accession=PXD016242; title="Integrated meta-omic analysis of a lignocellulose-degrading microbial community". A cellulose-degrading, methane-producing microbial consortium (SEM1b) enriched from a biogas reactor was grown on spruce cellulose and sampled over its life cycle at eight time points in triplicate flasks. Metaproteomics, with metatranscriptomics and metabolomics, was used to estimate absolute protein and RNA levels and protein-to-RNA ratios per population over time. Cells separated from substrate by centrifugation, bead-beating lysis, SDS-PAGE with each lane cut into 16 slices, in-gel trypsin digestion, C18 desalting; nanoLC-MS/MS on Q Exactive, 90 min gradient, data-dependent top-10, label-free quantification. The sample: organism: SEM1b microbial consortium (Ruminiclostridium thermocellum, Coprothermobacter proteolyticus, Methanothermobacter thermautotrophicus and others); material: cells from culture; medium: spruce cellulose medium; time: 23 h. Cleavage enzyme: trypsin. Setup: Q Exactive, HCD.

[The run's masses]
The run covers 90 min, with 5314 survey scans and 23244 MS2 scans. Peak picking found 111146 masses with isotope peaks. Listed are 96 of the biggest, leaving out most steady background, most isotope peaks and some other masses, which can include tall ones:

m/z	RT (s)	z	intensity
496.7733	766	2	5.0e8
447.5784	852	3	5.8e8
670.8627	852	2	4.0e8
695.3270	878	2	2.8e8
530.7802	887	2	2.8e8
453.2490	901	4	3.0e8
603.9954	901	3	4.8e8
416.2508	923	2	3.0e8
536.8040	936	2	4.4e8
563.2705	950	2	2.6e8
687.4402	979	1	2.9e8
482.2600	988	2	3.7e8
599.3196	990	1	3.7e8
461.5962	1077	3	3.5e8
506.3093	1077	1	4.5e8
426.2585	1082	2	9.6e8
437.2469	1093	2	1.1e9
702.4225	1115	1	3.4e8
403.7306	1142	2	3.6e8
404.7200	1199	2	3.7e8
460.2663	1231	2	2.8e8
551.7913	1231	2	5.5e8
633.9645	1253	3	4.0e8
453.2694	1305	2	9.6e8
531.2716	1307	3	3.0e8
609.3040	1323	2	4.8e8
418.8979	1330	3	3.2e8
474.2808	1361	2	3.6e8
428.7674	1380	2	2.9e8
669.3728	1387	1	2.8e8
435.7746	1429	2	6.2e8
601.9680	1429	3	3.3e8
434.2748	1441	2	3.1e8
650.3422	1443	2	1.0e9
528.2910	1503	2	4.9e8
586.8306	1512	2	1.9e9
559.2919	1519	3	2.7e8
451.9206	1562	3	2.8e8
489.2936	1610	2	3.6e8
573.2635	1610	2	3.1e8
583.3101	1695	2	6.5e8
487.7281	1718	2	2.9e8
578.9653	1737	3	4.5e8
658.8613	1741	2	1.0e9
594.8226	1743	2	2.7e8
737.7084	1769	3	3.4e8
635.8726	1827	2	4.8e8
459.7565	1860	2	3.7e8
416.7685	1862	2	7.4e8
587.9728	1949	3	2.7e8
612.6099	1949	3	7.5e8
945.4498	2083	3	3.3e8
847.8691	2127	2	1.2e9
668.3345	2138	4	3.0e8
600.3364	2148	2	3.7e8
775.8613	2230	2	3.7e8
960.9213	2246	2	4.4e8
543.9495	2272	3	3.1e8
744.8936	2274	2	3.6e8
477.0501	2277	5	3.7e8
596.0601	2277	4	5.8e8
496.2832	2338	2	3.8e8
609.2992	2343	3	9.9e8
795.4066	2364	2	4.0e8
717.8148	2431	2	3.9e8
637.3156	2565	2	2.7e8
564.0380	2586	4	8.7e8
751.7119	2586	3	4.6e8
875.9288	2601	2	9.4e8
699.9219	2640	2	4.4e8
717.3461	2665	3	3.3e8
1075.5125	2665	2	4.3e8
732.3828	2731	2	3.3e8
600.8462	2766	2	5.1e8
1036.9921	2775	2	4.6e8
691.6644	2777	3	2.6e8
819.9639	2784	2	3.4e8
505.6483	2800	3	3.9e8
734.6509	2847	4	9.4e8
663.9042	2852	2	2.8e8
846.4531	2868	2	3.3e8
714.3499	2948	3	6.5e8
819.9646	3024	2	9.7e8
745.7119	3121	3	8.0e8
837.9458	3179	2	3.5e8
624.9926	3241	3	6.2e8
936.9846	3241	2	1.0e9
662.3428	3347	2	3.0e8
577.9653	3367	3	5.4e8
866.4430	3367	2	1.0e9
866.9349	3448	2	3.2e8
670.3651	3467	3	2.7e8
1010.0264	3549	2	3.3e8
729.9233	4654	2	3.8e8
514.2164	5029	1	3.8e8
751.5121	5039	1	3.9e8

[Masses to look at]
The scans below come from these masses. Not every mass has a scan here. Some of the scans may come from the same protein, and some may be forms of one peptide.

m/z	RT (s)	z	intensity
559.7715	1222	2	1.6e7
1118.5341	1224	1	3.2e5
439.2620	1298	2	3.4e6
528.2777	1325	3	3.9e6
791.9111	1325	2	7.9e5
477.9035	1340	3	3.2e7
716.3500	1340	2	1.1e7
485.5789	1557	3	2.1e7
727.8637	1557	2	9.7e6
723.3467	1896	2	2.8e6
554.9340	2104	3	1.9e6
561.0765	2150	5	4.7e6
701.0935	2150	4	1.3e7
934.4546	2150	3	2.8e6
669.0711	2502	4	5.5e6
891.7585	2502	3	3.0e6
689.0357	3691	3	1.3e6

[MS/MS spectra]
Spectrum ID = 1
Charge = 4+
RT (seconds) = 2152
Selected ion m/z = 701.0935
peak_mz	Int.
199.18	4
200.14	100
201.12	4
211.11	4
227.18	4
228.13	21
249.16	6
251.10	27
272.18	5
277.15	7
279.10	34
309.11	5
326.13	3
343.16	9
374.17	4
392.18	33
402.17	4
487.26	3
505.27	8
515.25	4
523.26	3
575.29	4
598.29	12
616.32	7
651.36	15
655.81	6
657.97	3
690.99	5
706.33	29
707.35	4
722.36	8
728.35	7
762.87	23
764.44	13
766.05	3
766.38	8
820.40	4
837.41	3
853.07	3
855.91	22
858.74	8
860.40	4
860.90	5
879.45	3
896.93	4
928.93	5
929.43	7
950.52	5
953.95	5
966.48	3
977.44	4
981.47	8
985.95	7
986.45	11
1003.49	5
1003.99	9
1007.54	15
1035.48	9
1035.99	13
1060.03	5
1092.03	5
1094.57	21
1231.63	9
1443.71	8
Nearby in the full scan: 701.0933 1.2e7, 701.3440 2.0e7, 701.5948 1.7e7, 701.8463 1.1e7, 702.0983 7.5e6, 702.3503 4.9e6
What each peak is: 199.18 is internal LI-CO | 200.14 is a2 | 201.12 is internal IS | 211.11 is b2-NH3 | 227.18 is internal LI | 228.13 is b2 | 249.16 is internal YL-CO | 251.10 is internal DY-CO | 277.15 is internal YL | 279.10 is internal DY | 326.13 is b3-NH3 | 343.16 is b3 | 392.18 is internal IDY | 505.27 is internal IDYL | 616.32 is y10++ | 651.36 is y5 | 722.36 is y12++ | 728.35 is b12++ | 764.44 is y6 | 766.05 is y19+++ | 766.38 is y19+++ isotope | 820.40 is y20+++ | 858.74 is y21+++ | 860.40 is y14++ | 860.90 is y14++ isotope | 896.93 is y15-CH4SO++ | 928.93 is y15++ | 929.43 is y15++ isotope | 950.52 is y7 | 953.95 is y16-CH4SO++ | 977.44 is y16-NH3++ | 985.95 is y16++ | 986.45 is y16++ isotope | 1003.49 is y17-CH4SO++ | 1003.99 is y17-CH4SO++ isotope | 1007.54 is y8 | 1035.48 is y17++ | 1035.99 is y17++ isotope | 1060.03 is y18-CH4SO++ | 1092.03 is y18++ | 1094.57 is y9 | 1231.63 is y10 | 1443.71 is y12
Candidate: NIDYLIVNHM(ox)EPDHSGWISNFRK
Probability: 0.99
Source protein: Beta-lactamase domain protein (Cthe_1485, A3DFI5, Acetivibrio thermocellus)

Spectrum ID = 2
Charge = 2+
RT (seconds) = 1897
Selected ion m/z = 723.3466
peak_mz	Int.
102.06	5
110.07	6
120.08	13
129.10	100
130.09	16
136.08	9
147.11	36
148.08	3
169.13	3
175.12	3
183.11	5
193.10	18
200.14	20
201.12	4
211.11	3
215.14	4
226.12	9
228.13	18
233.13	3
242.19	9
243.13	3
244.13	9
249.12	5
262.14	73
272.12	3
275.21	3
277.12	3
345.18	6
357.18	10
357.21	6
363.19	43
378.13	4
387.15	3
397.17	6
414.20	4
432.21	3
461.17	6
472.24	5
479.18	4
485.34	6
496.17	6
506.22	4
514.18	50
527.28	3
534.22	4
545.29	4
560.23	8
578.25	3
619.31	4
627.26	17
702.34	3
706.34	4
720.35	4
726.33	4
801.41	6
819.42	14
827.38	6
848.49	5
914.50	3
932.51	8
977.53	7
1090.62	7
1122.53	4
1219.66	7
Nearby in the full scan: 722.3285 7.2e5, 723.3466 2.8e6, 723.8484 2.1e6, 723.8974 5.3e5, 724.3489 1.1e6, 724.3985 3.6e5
What each peak is: 120.08 is F immonium | 129.10 is y1-H2O | 130.09 is y1-NH3 | 147.11 is y1 | 183.11 is internal TV-H2O | 201.12 is internal TV | 242.19 is b2 | 244.13 is y2-H2O | 249.12 is internal FT | 262.14 is y2 | 345.18 is y3-H2O | 357.21 is b3 | 363.19 is y3 | 378.13 is internal DDF | 414.20 is y7++ | 472.24 is b4 | 479.18 is internal DDFT | 496.17 is y4-H2O | 506.22 is internal KDDF | 514.18 is y4 | 619.31 is b5 | 627.26 is y5 | 702.34 is b6-H2O | 720.35 is b6 | 726.33 is y6 | 801.41 is b7-H2O | 819.42 is b7 | 827.38 is y7 | 914.50 is b8-H2O | 932.51 is b8
Candidate: IKDDFTVIC(triox)TDK
Probability: 0.90
Source protein: Beta-lactamase domain protein (Cthe_1485, A3DFI5, Acetivibrio thermocellus)

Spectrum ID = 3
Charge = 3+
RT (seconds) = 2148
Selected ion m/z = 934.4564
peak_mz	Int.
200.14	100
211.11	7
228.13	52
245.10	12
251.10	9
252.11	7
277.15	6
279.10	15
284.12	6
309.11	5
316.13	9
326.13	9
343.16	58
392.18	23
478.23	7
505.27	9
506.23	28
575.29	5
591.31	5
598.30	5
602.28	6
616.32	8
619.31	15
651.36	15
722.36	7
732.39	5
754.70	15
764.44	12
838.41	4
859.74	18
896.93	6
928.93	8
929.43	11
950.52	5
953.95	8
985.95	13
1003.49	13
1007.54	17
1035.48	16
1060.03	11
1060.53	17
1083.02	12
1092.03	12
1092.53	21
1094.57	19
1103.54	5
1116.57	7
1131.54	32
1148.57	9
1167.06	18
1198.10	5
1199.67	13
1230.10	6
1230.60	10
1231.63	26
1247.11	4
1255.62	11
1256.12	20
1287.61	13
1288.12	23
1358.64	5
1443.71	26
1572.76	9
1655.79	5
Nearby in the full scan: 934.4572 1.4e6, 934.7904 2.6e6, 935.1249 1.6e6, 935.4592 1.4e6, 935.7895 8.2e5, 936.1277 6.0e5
Same neutral mass as scan 1, in a different charge state and at about the same time. The peaks in common include that scan's y10, y10++, y12, y12++, y15++, y16++, y17++ and y18++.
What each peak is: 200.14 is a2 | 211.11 is b2-NH3 | 228.13 is b2 | 251.10 is internal DY-CO | 252.11 is internal NH | 277.15 is internal YL | 279.10 is internal DY | 326.13 is b3-NH3 | 343.16 is b3 | 392.18 is internal IDY | 478.23 is a4 | 505.27 is internal IDYL | 506.23 is b4 | 591.31 is a5 | 602.28 is b5-NH3 | 616.32 is y10++ | 619.31 is b5 | 651.36 is y5 | 722.36 is y12++ | 732.39 is b6 | 764.44 is y6 | 896.93 is y15-CH4SO++ | 928.93 is y15++ | 929.43 is y15++ isotope | 950.52 is y7 | 953.95 is y16-CH4SO++ | 985.95 is y16++ | 1003.49 is y17-CH4SO++ | 1007.54 is y8 | 1035.48 is y17++ | 1060.03 is y18-CH4SO++ | 1060.53 is y18-CH4SO++ isotope | 1083.02 is y18-H2O++ | 1092.03 is y18++ | 1092.53 is y18++ isotope | 1094.57 is y9 | 1116.57 is y19-CH4SO++ | 1148.57 is y19++ | 1198.10 is y20-CH4SO++ | 1230.10 is y20++ | 1230.60 is y20++ isotope | 1231.63 is y10 | 1255.62 is y21-CH4SO++ | 1256.12 is y21-CH4SO++ isotope | 1287.61 is y21++ | 1288.12 is y21++ isotope | 1358.64 is b11 | 1443.71 is y12 | 1572.76 is y13 | 1655.79 is y14-CH4SO
Candidate: NIDYLIVNHM(ox)EPDHSGWISNFRK
Probability: 0.99
Source protein: Beta-lactamase domain protein (Cthe_1485, A3DFI5, Acetivibrio thermocellus)

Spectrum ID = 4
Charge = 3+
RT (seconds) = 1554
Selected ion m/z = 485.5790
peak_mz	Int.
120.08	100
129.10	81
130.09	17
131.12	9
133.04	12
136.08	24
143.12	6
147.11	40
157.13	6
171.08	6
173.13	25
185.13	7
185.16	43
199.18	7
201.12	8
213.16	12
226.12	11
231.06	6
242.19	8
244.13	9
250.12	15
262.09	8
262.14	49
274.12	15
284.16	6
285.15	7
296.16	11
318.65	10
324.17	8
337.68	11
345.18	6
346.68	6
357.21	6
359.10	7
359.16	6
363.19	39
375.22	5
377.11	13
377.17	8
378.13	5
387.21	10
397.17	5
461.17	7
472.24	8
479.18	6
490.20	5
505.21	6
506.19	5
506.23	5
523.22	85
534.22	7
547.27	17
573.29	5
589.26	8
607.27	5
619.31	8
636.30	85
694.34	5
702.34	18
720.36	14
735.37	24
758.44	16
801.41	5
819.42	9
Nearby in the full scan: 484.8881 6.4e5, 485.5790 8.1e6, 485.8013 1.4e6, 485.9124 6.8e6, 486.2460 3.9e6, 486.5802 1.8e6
Against scan 2, the neutral mass is about 9.04 Da heavier. Recurring here: scan 2's b3, b4, b5, b6, b7, y1, y2 and y3. Shifted by that mass: scan 2's y4 to 523.22, y5 to 636.30, y6 to 735.37.
What each peak is: 120.08 is F immonium | 129.10 is y1-H2O | 130.09 is y1-NH3 | 133.04 is C(cam) immonium | 147.11 is y1 | 173.13 is internal TV-CO | 185.16 is internal VI-CO | 201.12 is internal TV | 213.16 is internal VI | 231.06 is internal DD | 242.19 is b2 | 244.13 is y2-H2O | 262.09 is internal C(cam)T | 262.14 is y2 | 274.12 is internal IC(cam) | 318.65 is y5++ | 345.18 is y3-H2O | 357.21 is b3 | 359.10 is internal C(cam)TD-H2O | 359.16 is internal KDD | 363.19 is y3 | 377.11 is internal C(cam)TD | 378.13 is internal DDF | 472.24 is b4 | 479.18 is internal DDFT | 490.20 is internal IC(cam)TD | 505.21 is y4-H2O | 506.19 is y4-NH3 | 506.23 is internal KDDF | 523.22 is y4 | 607.27 is y10++ | 619.31 is b5 | 636.30 is y5 | 702.34 is b6-H2O | 720.36 is b6 | 735.37 is y6 | 801.41 is b7-H2O | 819.42 is b7
Candidate: IKDDFTVIC(cam)TDK
Probability: 0.99
Source protein: Beta-lactamase domain protein (Cthe_1485, A3DFI5, Acetivibrio thermocellus)

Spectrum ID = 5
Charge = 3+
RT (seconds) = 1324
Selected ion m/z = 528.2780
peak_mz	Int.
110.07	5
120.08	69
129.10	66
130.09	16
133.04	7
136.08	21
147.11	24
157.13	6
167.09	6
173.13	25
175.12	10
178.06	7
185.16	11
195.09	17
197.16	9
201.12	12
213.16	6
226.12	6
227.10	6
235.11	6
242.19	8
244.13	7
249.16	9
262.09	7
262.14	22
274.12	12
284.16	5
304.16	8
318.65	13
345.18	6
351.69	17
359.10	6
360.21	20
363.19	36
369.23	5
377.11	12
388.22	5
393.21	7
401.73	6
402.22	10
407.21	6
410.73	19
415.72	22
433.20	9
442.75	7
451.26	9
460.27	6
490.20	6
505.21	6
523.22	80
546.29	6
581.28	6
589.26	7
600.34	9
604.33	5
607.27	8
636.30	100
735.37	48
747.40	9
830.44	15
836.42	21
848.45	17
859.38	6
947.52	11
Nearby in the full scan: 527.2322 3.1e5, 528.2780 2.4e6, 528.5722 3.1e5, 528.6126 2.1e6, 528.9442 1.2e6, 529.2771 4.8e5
Against scan 4, this peptide measures about 128.10 Da heavier. The peaks in common include that scan's y1, y2, y3, y4, y5, y5++, y6 and y10++. Shifted by that mass: scan 4's b4 to 600.34 (b5 here), b5 to 747.40 (b6 here), b6 to 848.45 (b7 here), b7 to 947.52 (b8 here).
What each peak is: 120.08 is F immonium | 129.10 is y1-H2O | 130.09 is y1-NH3 | 133.04 is C(cam) immonium | 147.11 is y1 | 173.13 is internal TV-CO | 185.16 is internal VI-CO | 201.12 is internal TV | 213.16 is internal VI | 242.19 is b2 | 244.13 is y2-H2O | 262.09 is internal C(cam)T | 262.14 is y2 | 274.12 is internal IC(cam) | 318.65 is y5++ | 345.18 is y3-H2O | 359.10 is internal C(cam)TD-H2O | 363.19 is y3 | 377.11 is internal C(cam)TD | 490.20 is internal IC(cam)TD | 505.21 is y4-H2O | 523.22 is y4 | 600.34 is b5 | 607.27 is y10++ | 636.30 is y5 | 735.37 is y6 | 747.40 is b6 | 830.44 is b7-H2O | 836.42 is y7 | 848.45 is b7 | 947.52 is b8
Candidate: KIKDDFTVIC(cam)TDK
Probability: 0.99
Source protein: Beta-lactamase domain protein (Cthe_1485, A3DFI5, Acetivibrio thermocellus)

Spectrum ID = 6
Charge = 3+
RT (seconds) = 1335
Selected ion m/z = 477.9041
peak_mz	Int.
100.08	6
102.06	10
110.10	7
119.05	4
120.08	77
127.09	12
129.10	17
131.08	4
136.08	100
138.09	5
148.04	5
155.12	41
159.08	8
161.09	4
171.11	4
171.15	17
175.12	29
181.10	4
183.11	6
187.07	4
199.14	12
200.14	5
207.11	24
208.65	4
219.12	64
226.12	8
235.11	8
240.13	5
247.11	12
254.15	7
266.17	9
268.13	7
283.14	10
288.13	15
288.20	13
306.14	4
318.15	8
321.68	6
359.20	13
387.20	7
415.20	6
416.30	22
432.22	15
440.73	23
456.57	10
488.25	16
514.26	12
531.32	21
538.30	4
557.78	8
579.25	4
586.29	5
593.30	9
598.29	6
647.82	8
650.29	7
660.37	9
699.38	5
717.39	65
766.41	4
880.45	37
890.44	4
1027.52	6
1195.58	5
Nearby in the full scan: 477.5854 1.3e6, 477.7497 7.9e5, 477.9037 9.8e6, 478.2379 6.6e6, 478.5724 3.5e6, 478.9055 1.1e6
What each peak is: 102.06 is E immonium | 120.08 is F immonium | 131.08 is internal AS-CO | 136.08 is Y immonium | 159.08 is internal AS | 171.11 is internal VA | 175.12 is y1 | 183.11 is b2-CH4SO | 187.07 is internal GE | 200.14 is y3-NH3++ | 207.11 is internal SF-CO | 208.65 is y3++ | 219.12 is a2 | 235.11 is internal SF | 247.11 is b2 | 254.15 is b3-CH4SO | 266.17 is y4++ | 288.13 is internal ASF-H2O | 288.20 is y2 | 306.14 is internal ASF | 318.15 is b3 | 321.68 is y5-H2O++ | 359.20 is y6++ | 416.30 is y3 | 432.22 is y7-NH3++ | 440.73 is y7++ | 456.57 is p-CH4SO+++ | 488.25 is b5-CH4SO | 514.26 is y8++ | 531.32 is y4 | 557.78 is y9++ | 593.30 is y10++ | 660.37 is y5 | 699.38 is y6-H2O | 717.39 is y6 | 880.45 is y7 | 1027.52 is y8
Candidate: M(ox)VASFYGEDKIR
Probability: 0.99
Source protein: Beta-lactamase domain protein (Cthe_1485, A3DFI5, Acetivibrio thermocellus)

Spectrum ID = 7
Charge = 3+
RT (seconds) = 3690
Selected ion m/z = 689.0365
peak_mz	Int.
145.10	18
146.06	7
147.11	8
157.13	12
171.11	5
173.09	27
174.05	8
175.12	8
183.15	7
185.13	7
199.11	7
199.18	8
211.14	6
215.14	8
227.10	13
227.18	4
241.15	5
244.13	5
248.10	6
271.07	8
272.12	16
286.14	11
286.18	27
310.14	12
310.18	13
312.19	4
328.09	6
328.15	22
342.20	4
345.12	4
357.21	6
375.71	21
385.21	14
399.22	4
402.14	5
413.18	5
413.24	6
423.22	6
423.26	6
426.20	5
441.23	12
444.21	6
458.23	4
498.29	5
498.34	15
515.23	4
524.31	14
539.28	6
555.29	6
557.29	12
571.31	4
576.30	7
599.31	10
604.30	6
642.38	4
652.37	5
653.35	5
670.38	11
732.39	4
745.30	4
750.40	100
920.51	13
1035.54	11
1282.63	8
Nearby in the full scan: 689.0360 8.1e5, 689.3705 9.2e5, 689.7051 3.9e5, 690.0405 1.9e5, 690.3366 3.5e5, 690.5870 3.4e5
What each peak is: 145.10 is a2 | 147.11 is y1 | 157.13 is internal AI-CO | 171.11 is internal IG | 173.09 is b2 | 183.15 is internal IP-CO | 185.13 is internal AI | 199.11 is internal PE-CO | 199.18 is internal II-CO | 211.14 is internal IP | 215.14 is internal TL | 227.10 is internal PE | 227.18 is internal II | 248.10 is internal GW(kyn) | 272.12 is internal DGV | 286.14 is internal IDG | 286.18 is b3 | 310.14 is internal PET-H2O | 310.18 is y2 | 328.15 is internal PET | 342.20 is internal IID | 375.71 is y6++ | 385.21 is internal IDGV | 399.22 is internal IIDG | 413.24 is internal AIID | 423.26 is y3 | 441.23 is internal IPET | 524.31 is y4 | 571.31 is b6 | 604.30 is y10-H2O++ | 642.38 is a7 | 652.37 is b7-H2O | 653.35 is y5 | 670.38 is b7 | 732.39 is y6-H2O | 750.40 is y6 | 920.51 is y8 | 1035.54 is y9 | 1282.63 is y11
Candidate: TAIIDGVIGW(kyn)DGIPETLYK
Probability: 0.85
Source protein: Beta-lactamase domain protein (Cthe_1485, A3DFI5, Acetivibrio thermocellus)

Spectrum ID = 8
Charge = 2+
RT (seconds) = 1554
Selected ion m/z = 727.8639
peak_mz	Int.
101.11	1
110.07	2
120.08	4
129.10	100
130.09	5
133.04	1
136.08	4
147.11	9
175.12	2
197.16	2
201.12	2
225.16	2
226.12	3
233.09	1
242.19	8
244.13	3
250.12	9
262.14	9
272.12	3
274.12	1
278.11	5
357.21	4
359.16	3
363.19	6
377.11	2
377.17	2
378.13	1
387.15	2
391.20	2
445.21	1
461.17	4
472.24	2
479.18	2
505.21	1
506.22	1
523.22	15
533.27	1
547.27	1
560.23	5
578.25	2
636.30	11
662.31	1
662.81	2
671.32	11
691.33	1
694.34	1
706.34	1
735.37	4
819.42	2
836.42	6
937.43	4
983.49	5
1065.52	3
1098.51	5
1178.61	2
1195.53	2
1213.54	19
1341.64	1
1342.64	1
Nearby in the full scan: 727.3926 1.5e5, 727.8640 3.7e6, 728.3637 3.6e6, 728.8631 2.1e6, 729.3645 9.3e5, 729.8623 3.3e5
Same neutral mass as scan 4, in a different charge state and at about the same time. Recurring here: scan 4's b4, b7, y1, y2, y3, y4, y5 and y6.
What each peak is: 101.11 is K immonium | 120.08 is F immonium | 129.10 is y1-H2O | 130.09 is y1-NH3 | 133.04 is C(cam) immonium | 147.11 is y1 | 201.12 is internal TV | 225.16 is b2-NH3 | 242.19 is b2 | 244.13 is y2-H2O | 262.14 is y2 | 274.12 is internal IC(cam) | 357.21 is b3 | 359.16 is internal KDD | 363.19 is y3 | 377.11 is internal C(cam)TD | 378.13 is internal DDF | 472.24 is b4 | 479.18 is internal DDFT | 505.21 is y4-H2O | 506.22 is internal KDDF | 523.22 is y4 | 636.30 is y5 | 662.31 is y11-H2O++ | 662.81 is y11-NH3++ | 671.32 is y11++ | 735.37 is y6 | 819.42 is b7 | 836.42 is y7 | 983.49 is y8 | 1098.51 is y9 | 1195.53 is y10-H2O | 1213.54 is y10 | 1341.64 is y11 | 1342.64 is y11 isotope
Candidate: IKDDFTVIC(cam)TDK
Probability: 0.99
Source protein: Beta-lactamase domain protein (Cthe_1485, A3DFI5, Acetivibrio thermocellus)

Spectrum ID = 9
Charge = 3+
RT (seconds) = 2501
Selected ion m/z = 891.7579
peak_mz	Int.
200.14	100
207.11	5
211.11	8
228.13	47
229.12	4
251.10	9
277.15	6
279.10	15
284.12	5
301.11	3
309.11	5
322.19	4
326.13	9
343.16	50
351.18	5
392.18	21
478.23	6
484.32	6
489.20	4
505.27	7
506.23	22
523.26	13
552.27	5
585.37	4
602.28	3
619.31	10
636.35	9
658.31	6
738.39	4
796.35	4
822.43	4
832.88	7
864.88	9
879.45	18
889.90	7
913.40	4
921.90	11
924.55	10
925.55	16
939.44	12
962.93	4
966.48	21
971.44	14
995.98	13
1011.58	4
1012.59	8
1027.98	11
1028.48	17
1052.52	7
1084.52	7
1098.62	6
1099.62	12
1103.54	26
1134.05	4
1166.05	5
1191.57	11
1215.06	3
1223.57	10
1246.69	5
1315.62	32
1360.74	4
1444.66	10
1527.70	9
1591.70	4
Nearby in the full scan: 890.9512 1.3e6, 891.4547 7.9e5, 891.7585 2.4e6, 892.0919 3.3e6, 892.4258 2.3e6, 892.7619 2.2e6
Against scan 1, the neutral mass is about 128.09 Da lighter. Shared peaks include scan 1's b2 and b3. Shifted by that mass: that scan's y5 to 523.26 (y4 here), y6 to 636.35 (y5 here), y7 to 822.43 (y6 here), y8 to 879.45 (y7 here), y9 to 966.48 (y8 here).
What each peak is: 200.14 is a2 | 211.11 is b2-NH3 | 228.13 is b2 | 229.12 is internal ID | 251.10 is internal DY-CO | 277.15 is internal YL | 279.10 is internal DY | 322.19 is y2 | 326.13 is b3-NH3 | 343.16 is b3 | 351.18 is internal VNH | 392.18 is internal IDY | 478.23 is a4 | 489.20 is b4-NH3 | 505.27 is internal IDYL | 506.23 is b4 | 523.26 is y4 | 552.27 is y9++ | 602.28 is b5-NH3 | 619.31 is b5 | 636.35 is y5 | 658.31 is y11++ | 796.35 is y13++ | 822.43 is y6 | 832.88 is y14-CH4SO++ | 864.88 is y14++ | 879.45 is y7 | 889.90 is y15-CH4SO++ | 913.40 is y15-NH3++ | 921.90 is y15++ | 939.44 is y16-CH4SO++ | 962.93 is y16-NH3++ | 966.48 is y8 | 971.44 is y16++ | 995.98 is y17-CH4SO++ | 1027.98 is y17++ | 1028.48 is y17++ isotope | 1052.52 is y18-CH4SO++ | 1084.52 is y18++ | 1103.54 is y9 | 1134.05 is y19-CH4SO++ | 1166.05 is y19++ | 1191.57 is y20-CH4SO++ | 1215.06 is y20-NH3++ | 1223.57 is y20++ | 1315.62 is y11 | 1444.66 is y12 | 1527.70 is y13-CH4SO | 1591.70 is y13
Candidate: NIDYLIVNHM(ox)EPDHSGWISNFR
Probability: 0.99
Source protein: Beta-lactamase domain protein (Cthe_1485, A3DFI5, Acetivibrio thermocellus)

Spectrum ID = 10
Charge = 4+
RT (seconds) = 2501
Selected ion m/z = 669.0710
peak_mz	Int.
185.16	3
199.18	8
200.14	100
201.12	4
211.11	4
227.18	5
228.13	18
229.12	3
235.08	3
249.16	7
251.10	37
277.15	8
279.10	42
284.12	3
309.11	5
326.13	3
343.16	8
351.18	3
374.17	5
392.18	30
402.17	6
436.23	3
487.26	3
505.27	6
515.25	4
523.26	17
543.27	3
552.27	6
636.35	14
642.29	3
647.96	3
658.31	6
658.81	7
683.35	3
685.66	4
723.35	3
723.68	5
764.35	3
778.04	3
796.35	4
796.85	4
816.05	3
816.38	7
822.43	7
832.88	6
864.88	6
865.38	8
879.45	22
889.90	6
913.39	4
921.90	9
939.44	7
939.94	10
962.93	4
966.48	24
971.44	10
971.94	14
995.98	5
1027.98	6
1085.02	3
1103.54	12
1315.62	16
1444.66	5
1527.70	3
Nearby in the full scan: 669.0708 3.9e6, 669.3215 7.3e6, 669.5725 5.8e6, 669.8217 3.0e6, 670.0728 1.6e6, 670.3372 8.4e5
The same neutral mass as scan 9, in a different charge state and at about the same time. The peaks in common include that scan's y11, y11++, y12, y13++, y14++, y15++, y16++ and y17++.
What each peak is: 199.18 is internal LI-CO | 200.14 is a2 | 201.12 is internal IS | 211.11 is b2-NH3 | 227.18 is internal LI | 228.13 is b2 | 229.12 is internal ID | 249.16 is internal YL-CO | 251.10 is internal DY-CO | 277.15 is internal YL | 279.10 is internal DY | 326.13 is b3-NH3 | 343.16 is b3 | 351.18 is internal VNH | 392.18 is internal IDY | 436.23 is y3 | 505.27 is internal IDYL | 523.26 is y4 | 543.27 is y9-H2O++ | 552.27 is y9++ | 636.35 is y5 | 647.96 is y16+++ | 658.31 is y11++ | 658.81 is y11++ isotope | 685.66 is y17+++ | 723.35 is y18+++ | 723.68 is y18+++ isotope | 764.35 is y13-CH4SO++ | 796.35 is y13++ | 796.85 is y13++ isotope | 816.05 is y20+++ | 816.38 is y20+++ isotope | 822.43 is y6 | 832.88 is y14-CH4SO++ | 864.88 is y14++ | 865.38 is y14++ isotope | 879.45 is y7 | 889.90 is y15-CH4SO++ | 913.39 is y15-NH3++ | 921.90 is y15++ | 939.44 is y16-CH4SO++ | 939.94 is y16-CH4SO++ isotope | 962.93 is y16-NH3++ | 966.48 is y8 | 971.44 is y16++ | 971.94 is y16++ isotope | 995.98 is y17-CH4SO++ | 1027.98 is y17++ | 1103.54 is y9 | 1315.62 is y11 | 1444.66 is y12 | 1527.70 is y13-CH4SO
Candidate: NIDYLIVNHM(ox)EPDHSGWISNFR
Probability: 0.99
Source protein: Beta-lactamase domain protein (Cthe_1485, A3DFI5, Acetivibrio thermocellus)

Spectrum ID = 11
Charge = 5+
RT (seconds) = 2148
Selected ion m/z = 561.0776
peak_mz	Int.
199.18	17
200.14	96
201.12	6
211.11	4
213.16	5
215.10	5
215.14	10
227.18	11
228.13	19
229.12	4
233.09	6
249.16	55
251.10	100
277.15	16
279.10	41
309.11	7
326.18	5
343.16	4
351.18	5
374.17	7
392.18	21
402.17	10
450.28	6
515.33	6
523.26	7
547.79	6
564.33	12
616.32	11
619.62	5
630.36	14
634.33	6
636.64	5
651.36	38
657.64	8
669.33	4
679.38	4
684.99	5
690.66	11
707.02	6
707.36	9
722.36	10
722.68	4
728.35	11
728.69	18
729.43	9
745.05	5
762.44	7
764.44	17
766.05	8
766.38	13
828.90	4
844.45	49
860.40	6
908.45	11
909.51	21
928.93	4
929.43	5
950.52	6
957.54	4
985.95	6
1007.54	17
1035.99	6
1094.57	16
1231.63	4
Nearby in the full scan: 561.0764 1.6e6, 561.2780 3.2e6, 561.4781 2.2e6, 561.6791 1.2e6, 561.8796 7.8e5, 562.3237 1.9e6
Same neutral mass as scan 3, at another charge and at about the same time. Shared peaks include scan 3's y7, y8, y9, y10, y10++, y12++, y15++ and y16++.
What each peak is: 200.14 is a2 | 211.11 is b2-NH3 | 228.13 is b2 | 326.18 is y5++ | 343.16 is b3 | 351.18 is internal VNH | 392.18 is internal IDY | 450.28 is y3 | 547.79 is y9++ | 564.33 is y4 | 616.32 is y10++ | 619.62 is y15+++ | 634.33 is y5-NH3 | 651.36 is y5 | 657.64 is y16+++ | 690.66 is y17+++ | 722.36 is y12++ | 728.35 is b12++ | 764.44 is y6 | 766.05 is y19+++ | 766.38 is y19+++ isotope | 860.40 is y14++ | 928.93 is y15++ | 929.43 is y15++ isotope | 950.52 is y7 | 985.95 is y16++ | 1007.54 is y8 | 1094.57 is y9 | 1231.63 is y10
Candidate: NIDYLIVNHM(ox)EPDHSGWISNFRK
Probability: 0.99
Source protein: Beta-lactamase domain protein (Cthe_1485, A3DFI5, Acetivibrio thermocellus)

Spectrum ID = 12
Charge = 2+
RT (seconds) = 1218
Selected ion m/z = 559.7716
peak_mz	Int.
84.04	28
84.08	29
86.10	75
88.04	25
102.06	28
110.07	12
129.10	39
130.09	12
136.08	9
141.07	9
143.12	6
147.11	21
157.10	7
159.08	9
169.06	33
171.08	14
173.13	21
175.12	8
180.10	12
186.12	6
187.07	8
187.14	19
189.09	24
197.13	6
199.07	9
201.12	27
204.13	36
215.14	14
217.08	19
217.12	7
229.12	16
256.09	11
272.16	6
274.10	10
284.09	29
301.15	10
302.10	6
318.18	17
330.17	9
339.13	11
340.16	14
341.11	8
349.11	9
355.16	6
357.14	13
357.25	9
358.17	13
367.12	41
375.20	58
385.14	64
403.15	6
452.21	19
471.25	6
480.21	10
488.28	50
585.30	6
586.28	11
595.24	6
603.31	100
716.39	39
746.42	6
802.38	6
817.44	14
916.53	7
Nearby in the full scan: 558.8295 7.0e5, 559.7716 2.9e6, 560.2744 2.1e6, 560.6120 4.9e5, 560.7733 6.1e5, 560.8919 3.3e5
What each peak is: 84.04 is E-H2O immonium | 84.08 is K-NH3 immonium | 86.10 is L/I immonium | 88.04 is D immonium | 102.06 is a1 | 129.10 is y1-H2O | 130.09 is y1-NH3 | 147.11 is y1 | 159.08 is a2 | 169.06 is b2-H2O | 186.12 is y2-H2O | 187.07 is b2 | 187.14 is internal TL-CO | 189.09 is internal DT-CO | 197.13 is internal TL-H2O | 199.07 is internal DT-H2O | 201.12 is internal LD-CO | 204.13 is y2 | 215.14 is internal TL | 217.08 is internal DT | 229.12 is internal LD | 274.10 is a3 | 284.09 is b3-H2O | 301.15 is y3-NH3 | 302.10 is b3 | 318.18 is y3 | 330.17 is internal DTL | 358.17 is y4-NH3 | 375.20 is y4 | 385.14 is b4-H2O | 403.15 is b4 | 471.25 is y5-NH3 | 488.28 is y5 | 585.30 is y6-H2O | 586.28 is y6-NH3 | 603.31 is y6 | 716.39 is y7 | 817.44 is y8
Candidate: EGDTLDLGNGK
Probability: 0.99
Source protein: Beta-lactamase domain protein (Cthe_1485, A3DFI5, Acetivibrio thermocellus)

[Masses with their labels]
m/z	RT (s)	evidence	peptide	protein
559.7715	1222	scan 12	EGDTLDLGNGK	Beta-lactamase domain protein (A3DFI5)
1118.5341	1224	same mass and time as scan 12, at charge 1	EGDTLDLGNGK	Beta-lactamase domain protein (A3DFI5)
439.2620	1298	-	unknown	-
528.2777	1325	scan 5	KIKDDFTVIC(cam)TDK	Beta-lactamase domain protein (A3DFI5)
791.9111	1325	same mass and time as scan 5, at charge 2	KIKDDFTVIC(cam)TDK	Beta-lactamase domain protein (A3DFI5)
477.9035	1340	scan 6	M(ox)VASFYGEDKIR	Beta-lactamase domain protein (A3DFI5)
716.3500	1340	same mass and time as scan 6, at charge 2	M(ox)VASFYGEDKIR	Beta-lactamase domain protein (A3DFI5)
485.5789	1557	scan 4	IKDDFTVIC(cam)TDK	Beta-lactamase domain protein (A3DFI5)
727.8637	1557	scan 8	IKDDFTVIC(cam)TDK	Beta-lactamase domain protein (A3DFI5)
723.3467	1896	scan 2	IKDDFTVIC(triox)TDK	Beta-lactamase domain protein (A3DFI5)
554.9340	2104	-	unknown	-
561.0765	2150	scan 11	NIDYLIVNHM(ox)EPDHSGWISNFRK	Beta-lactamase domain protein (A3DFI5)
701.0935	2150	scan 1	NIDYLIVNHM(ox)EPDHSGWISNFRK	Beta-lactamase domain protein (A3DFI5)
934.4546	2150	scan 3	NIDYLIVNHM(ox)EPDHSGWISNFRK	Beta-lactamase domain protein (A3DFI5)
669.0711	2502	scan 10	NIDYLIVNHM(ox)EPDHSGWISNFR	Beta-lactamase domain protein (A3DFI5)
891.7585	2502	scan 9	NIDYLIVNHM(ox)EPDHSGWISNFR	Beta-lactamase domain protein (A3DFI5)
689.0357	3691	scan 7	TAIIDGVIGW(kyn)DGIPETLYK	Beta-lactamase domain protein (A3DFI5)

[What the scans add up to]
- Scans 1, 2, 3, 4, 5, 6, 7, 8, 9, 10, 11 and 12: 7 peptides of Beta-lactamase domain protein (Cthe_1485, A3DFI5, Acetivibrio thermocellus). These scans cover residues 54-72, 83-117, 121-132 and 136-146 of its 417 residues.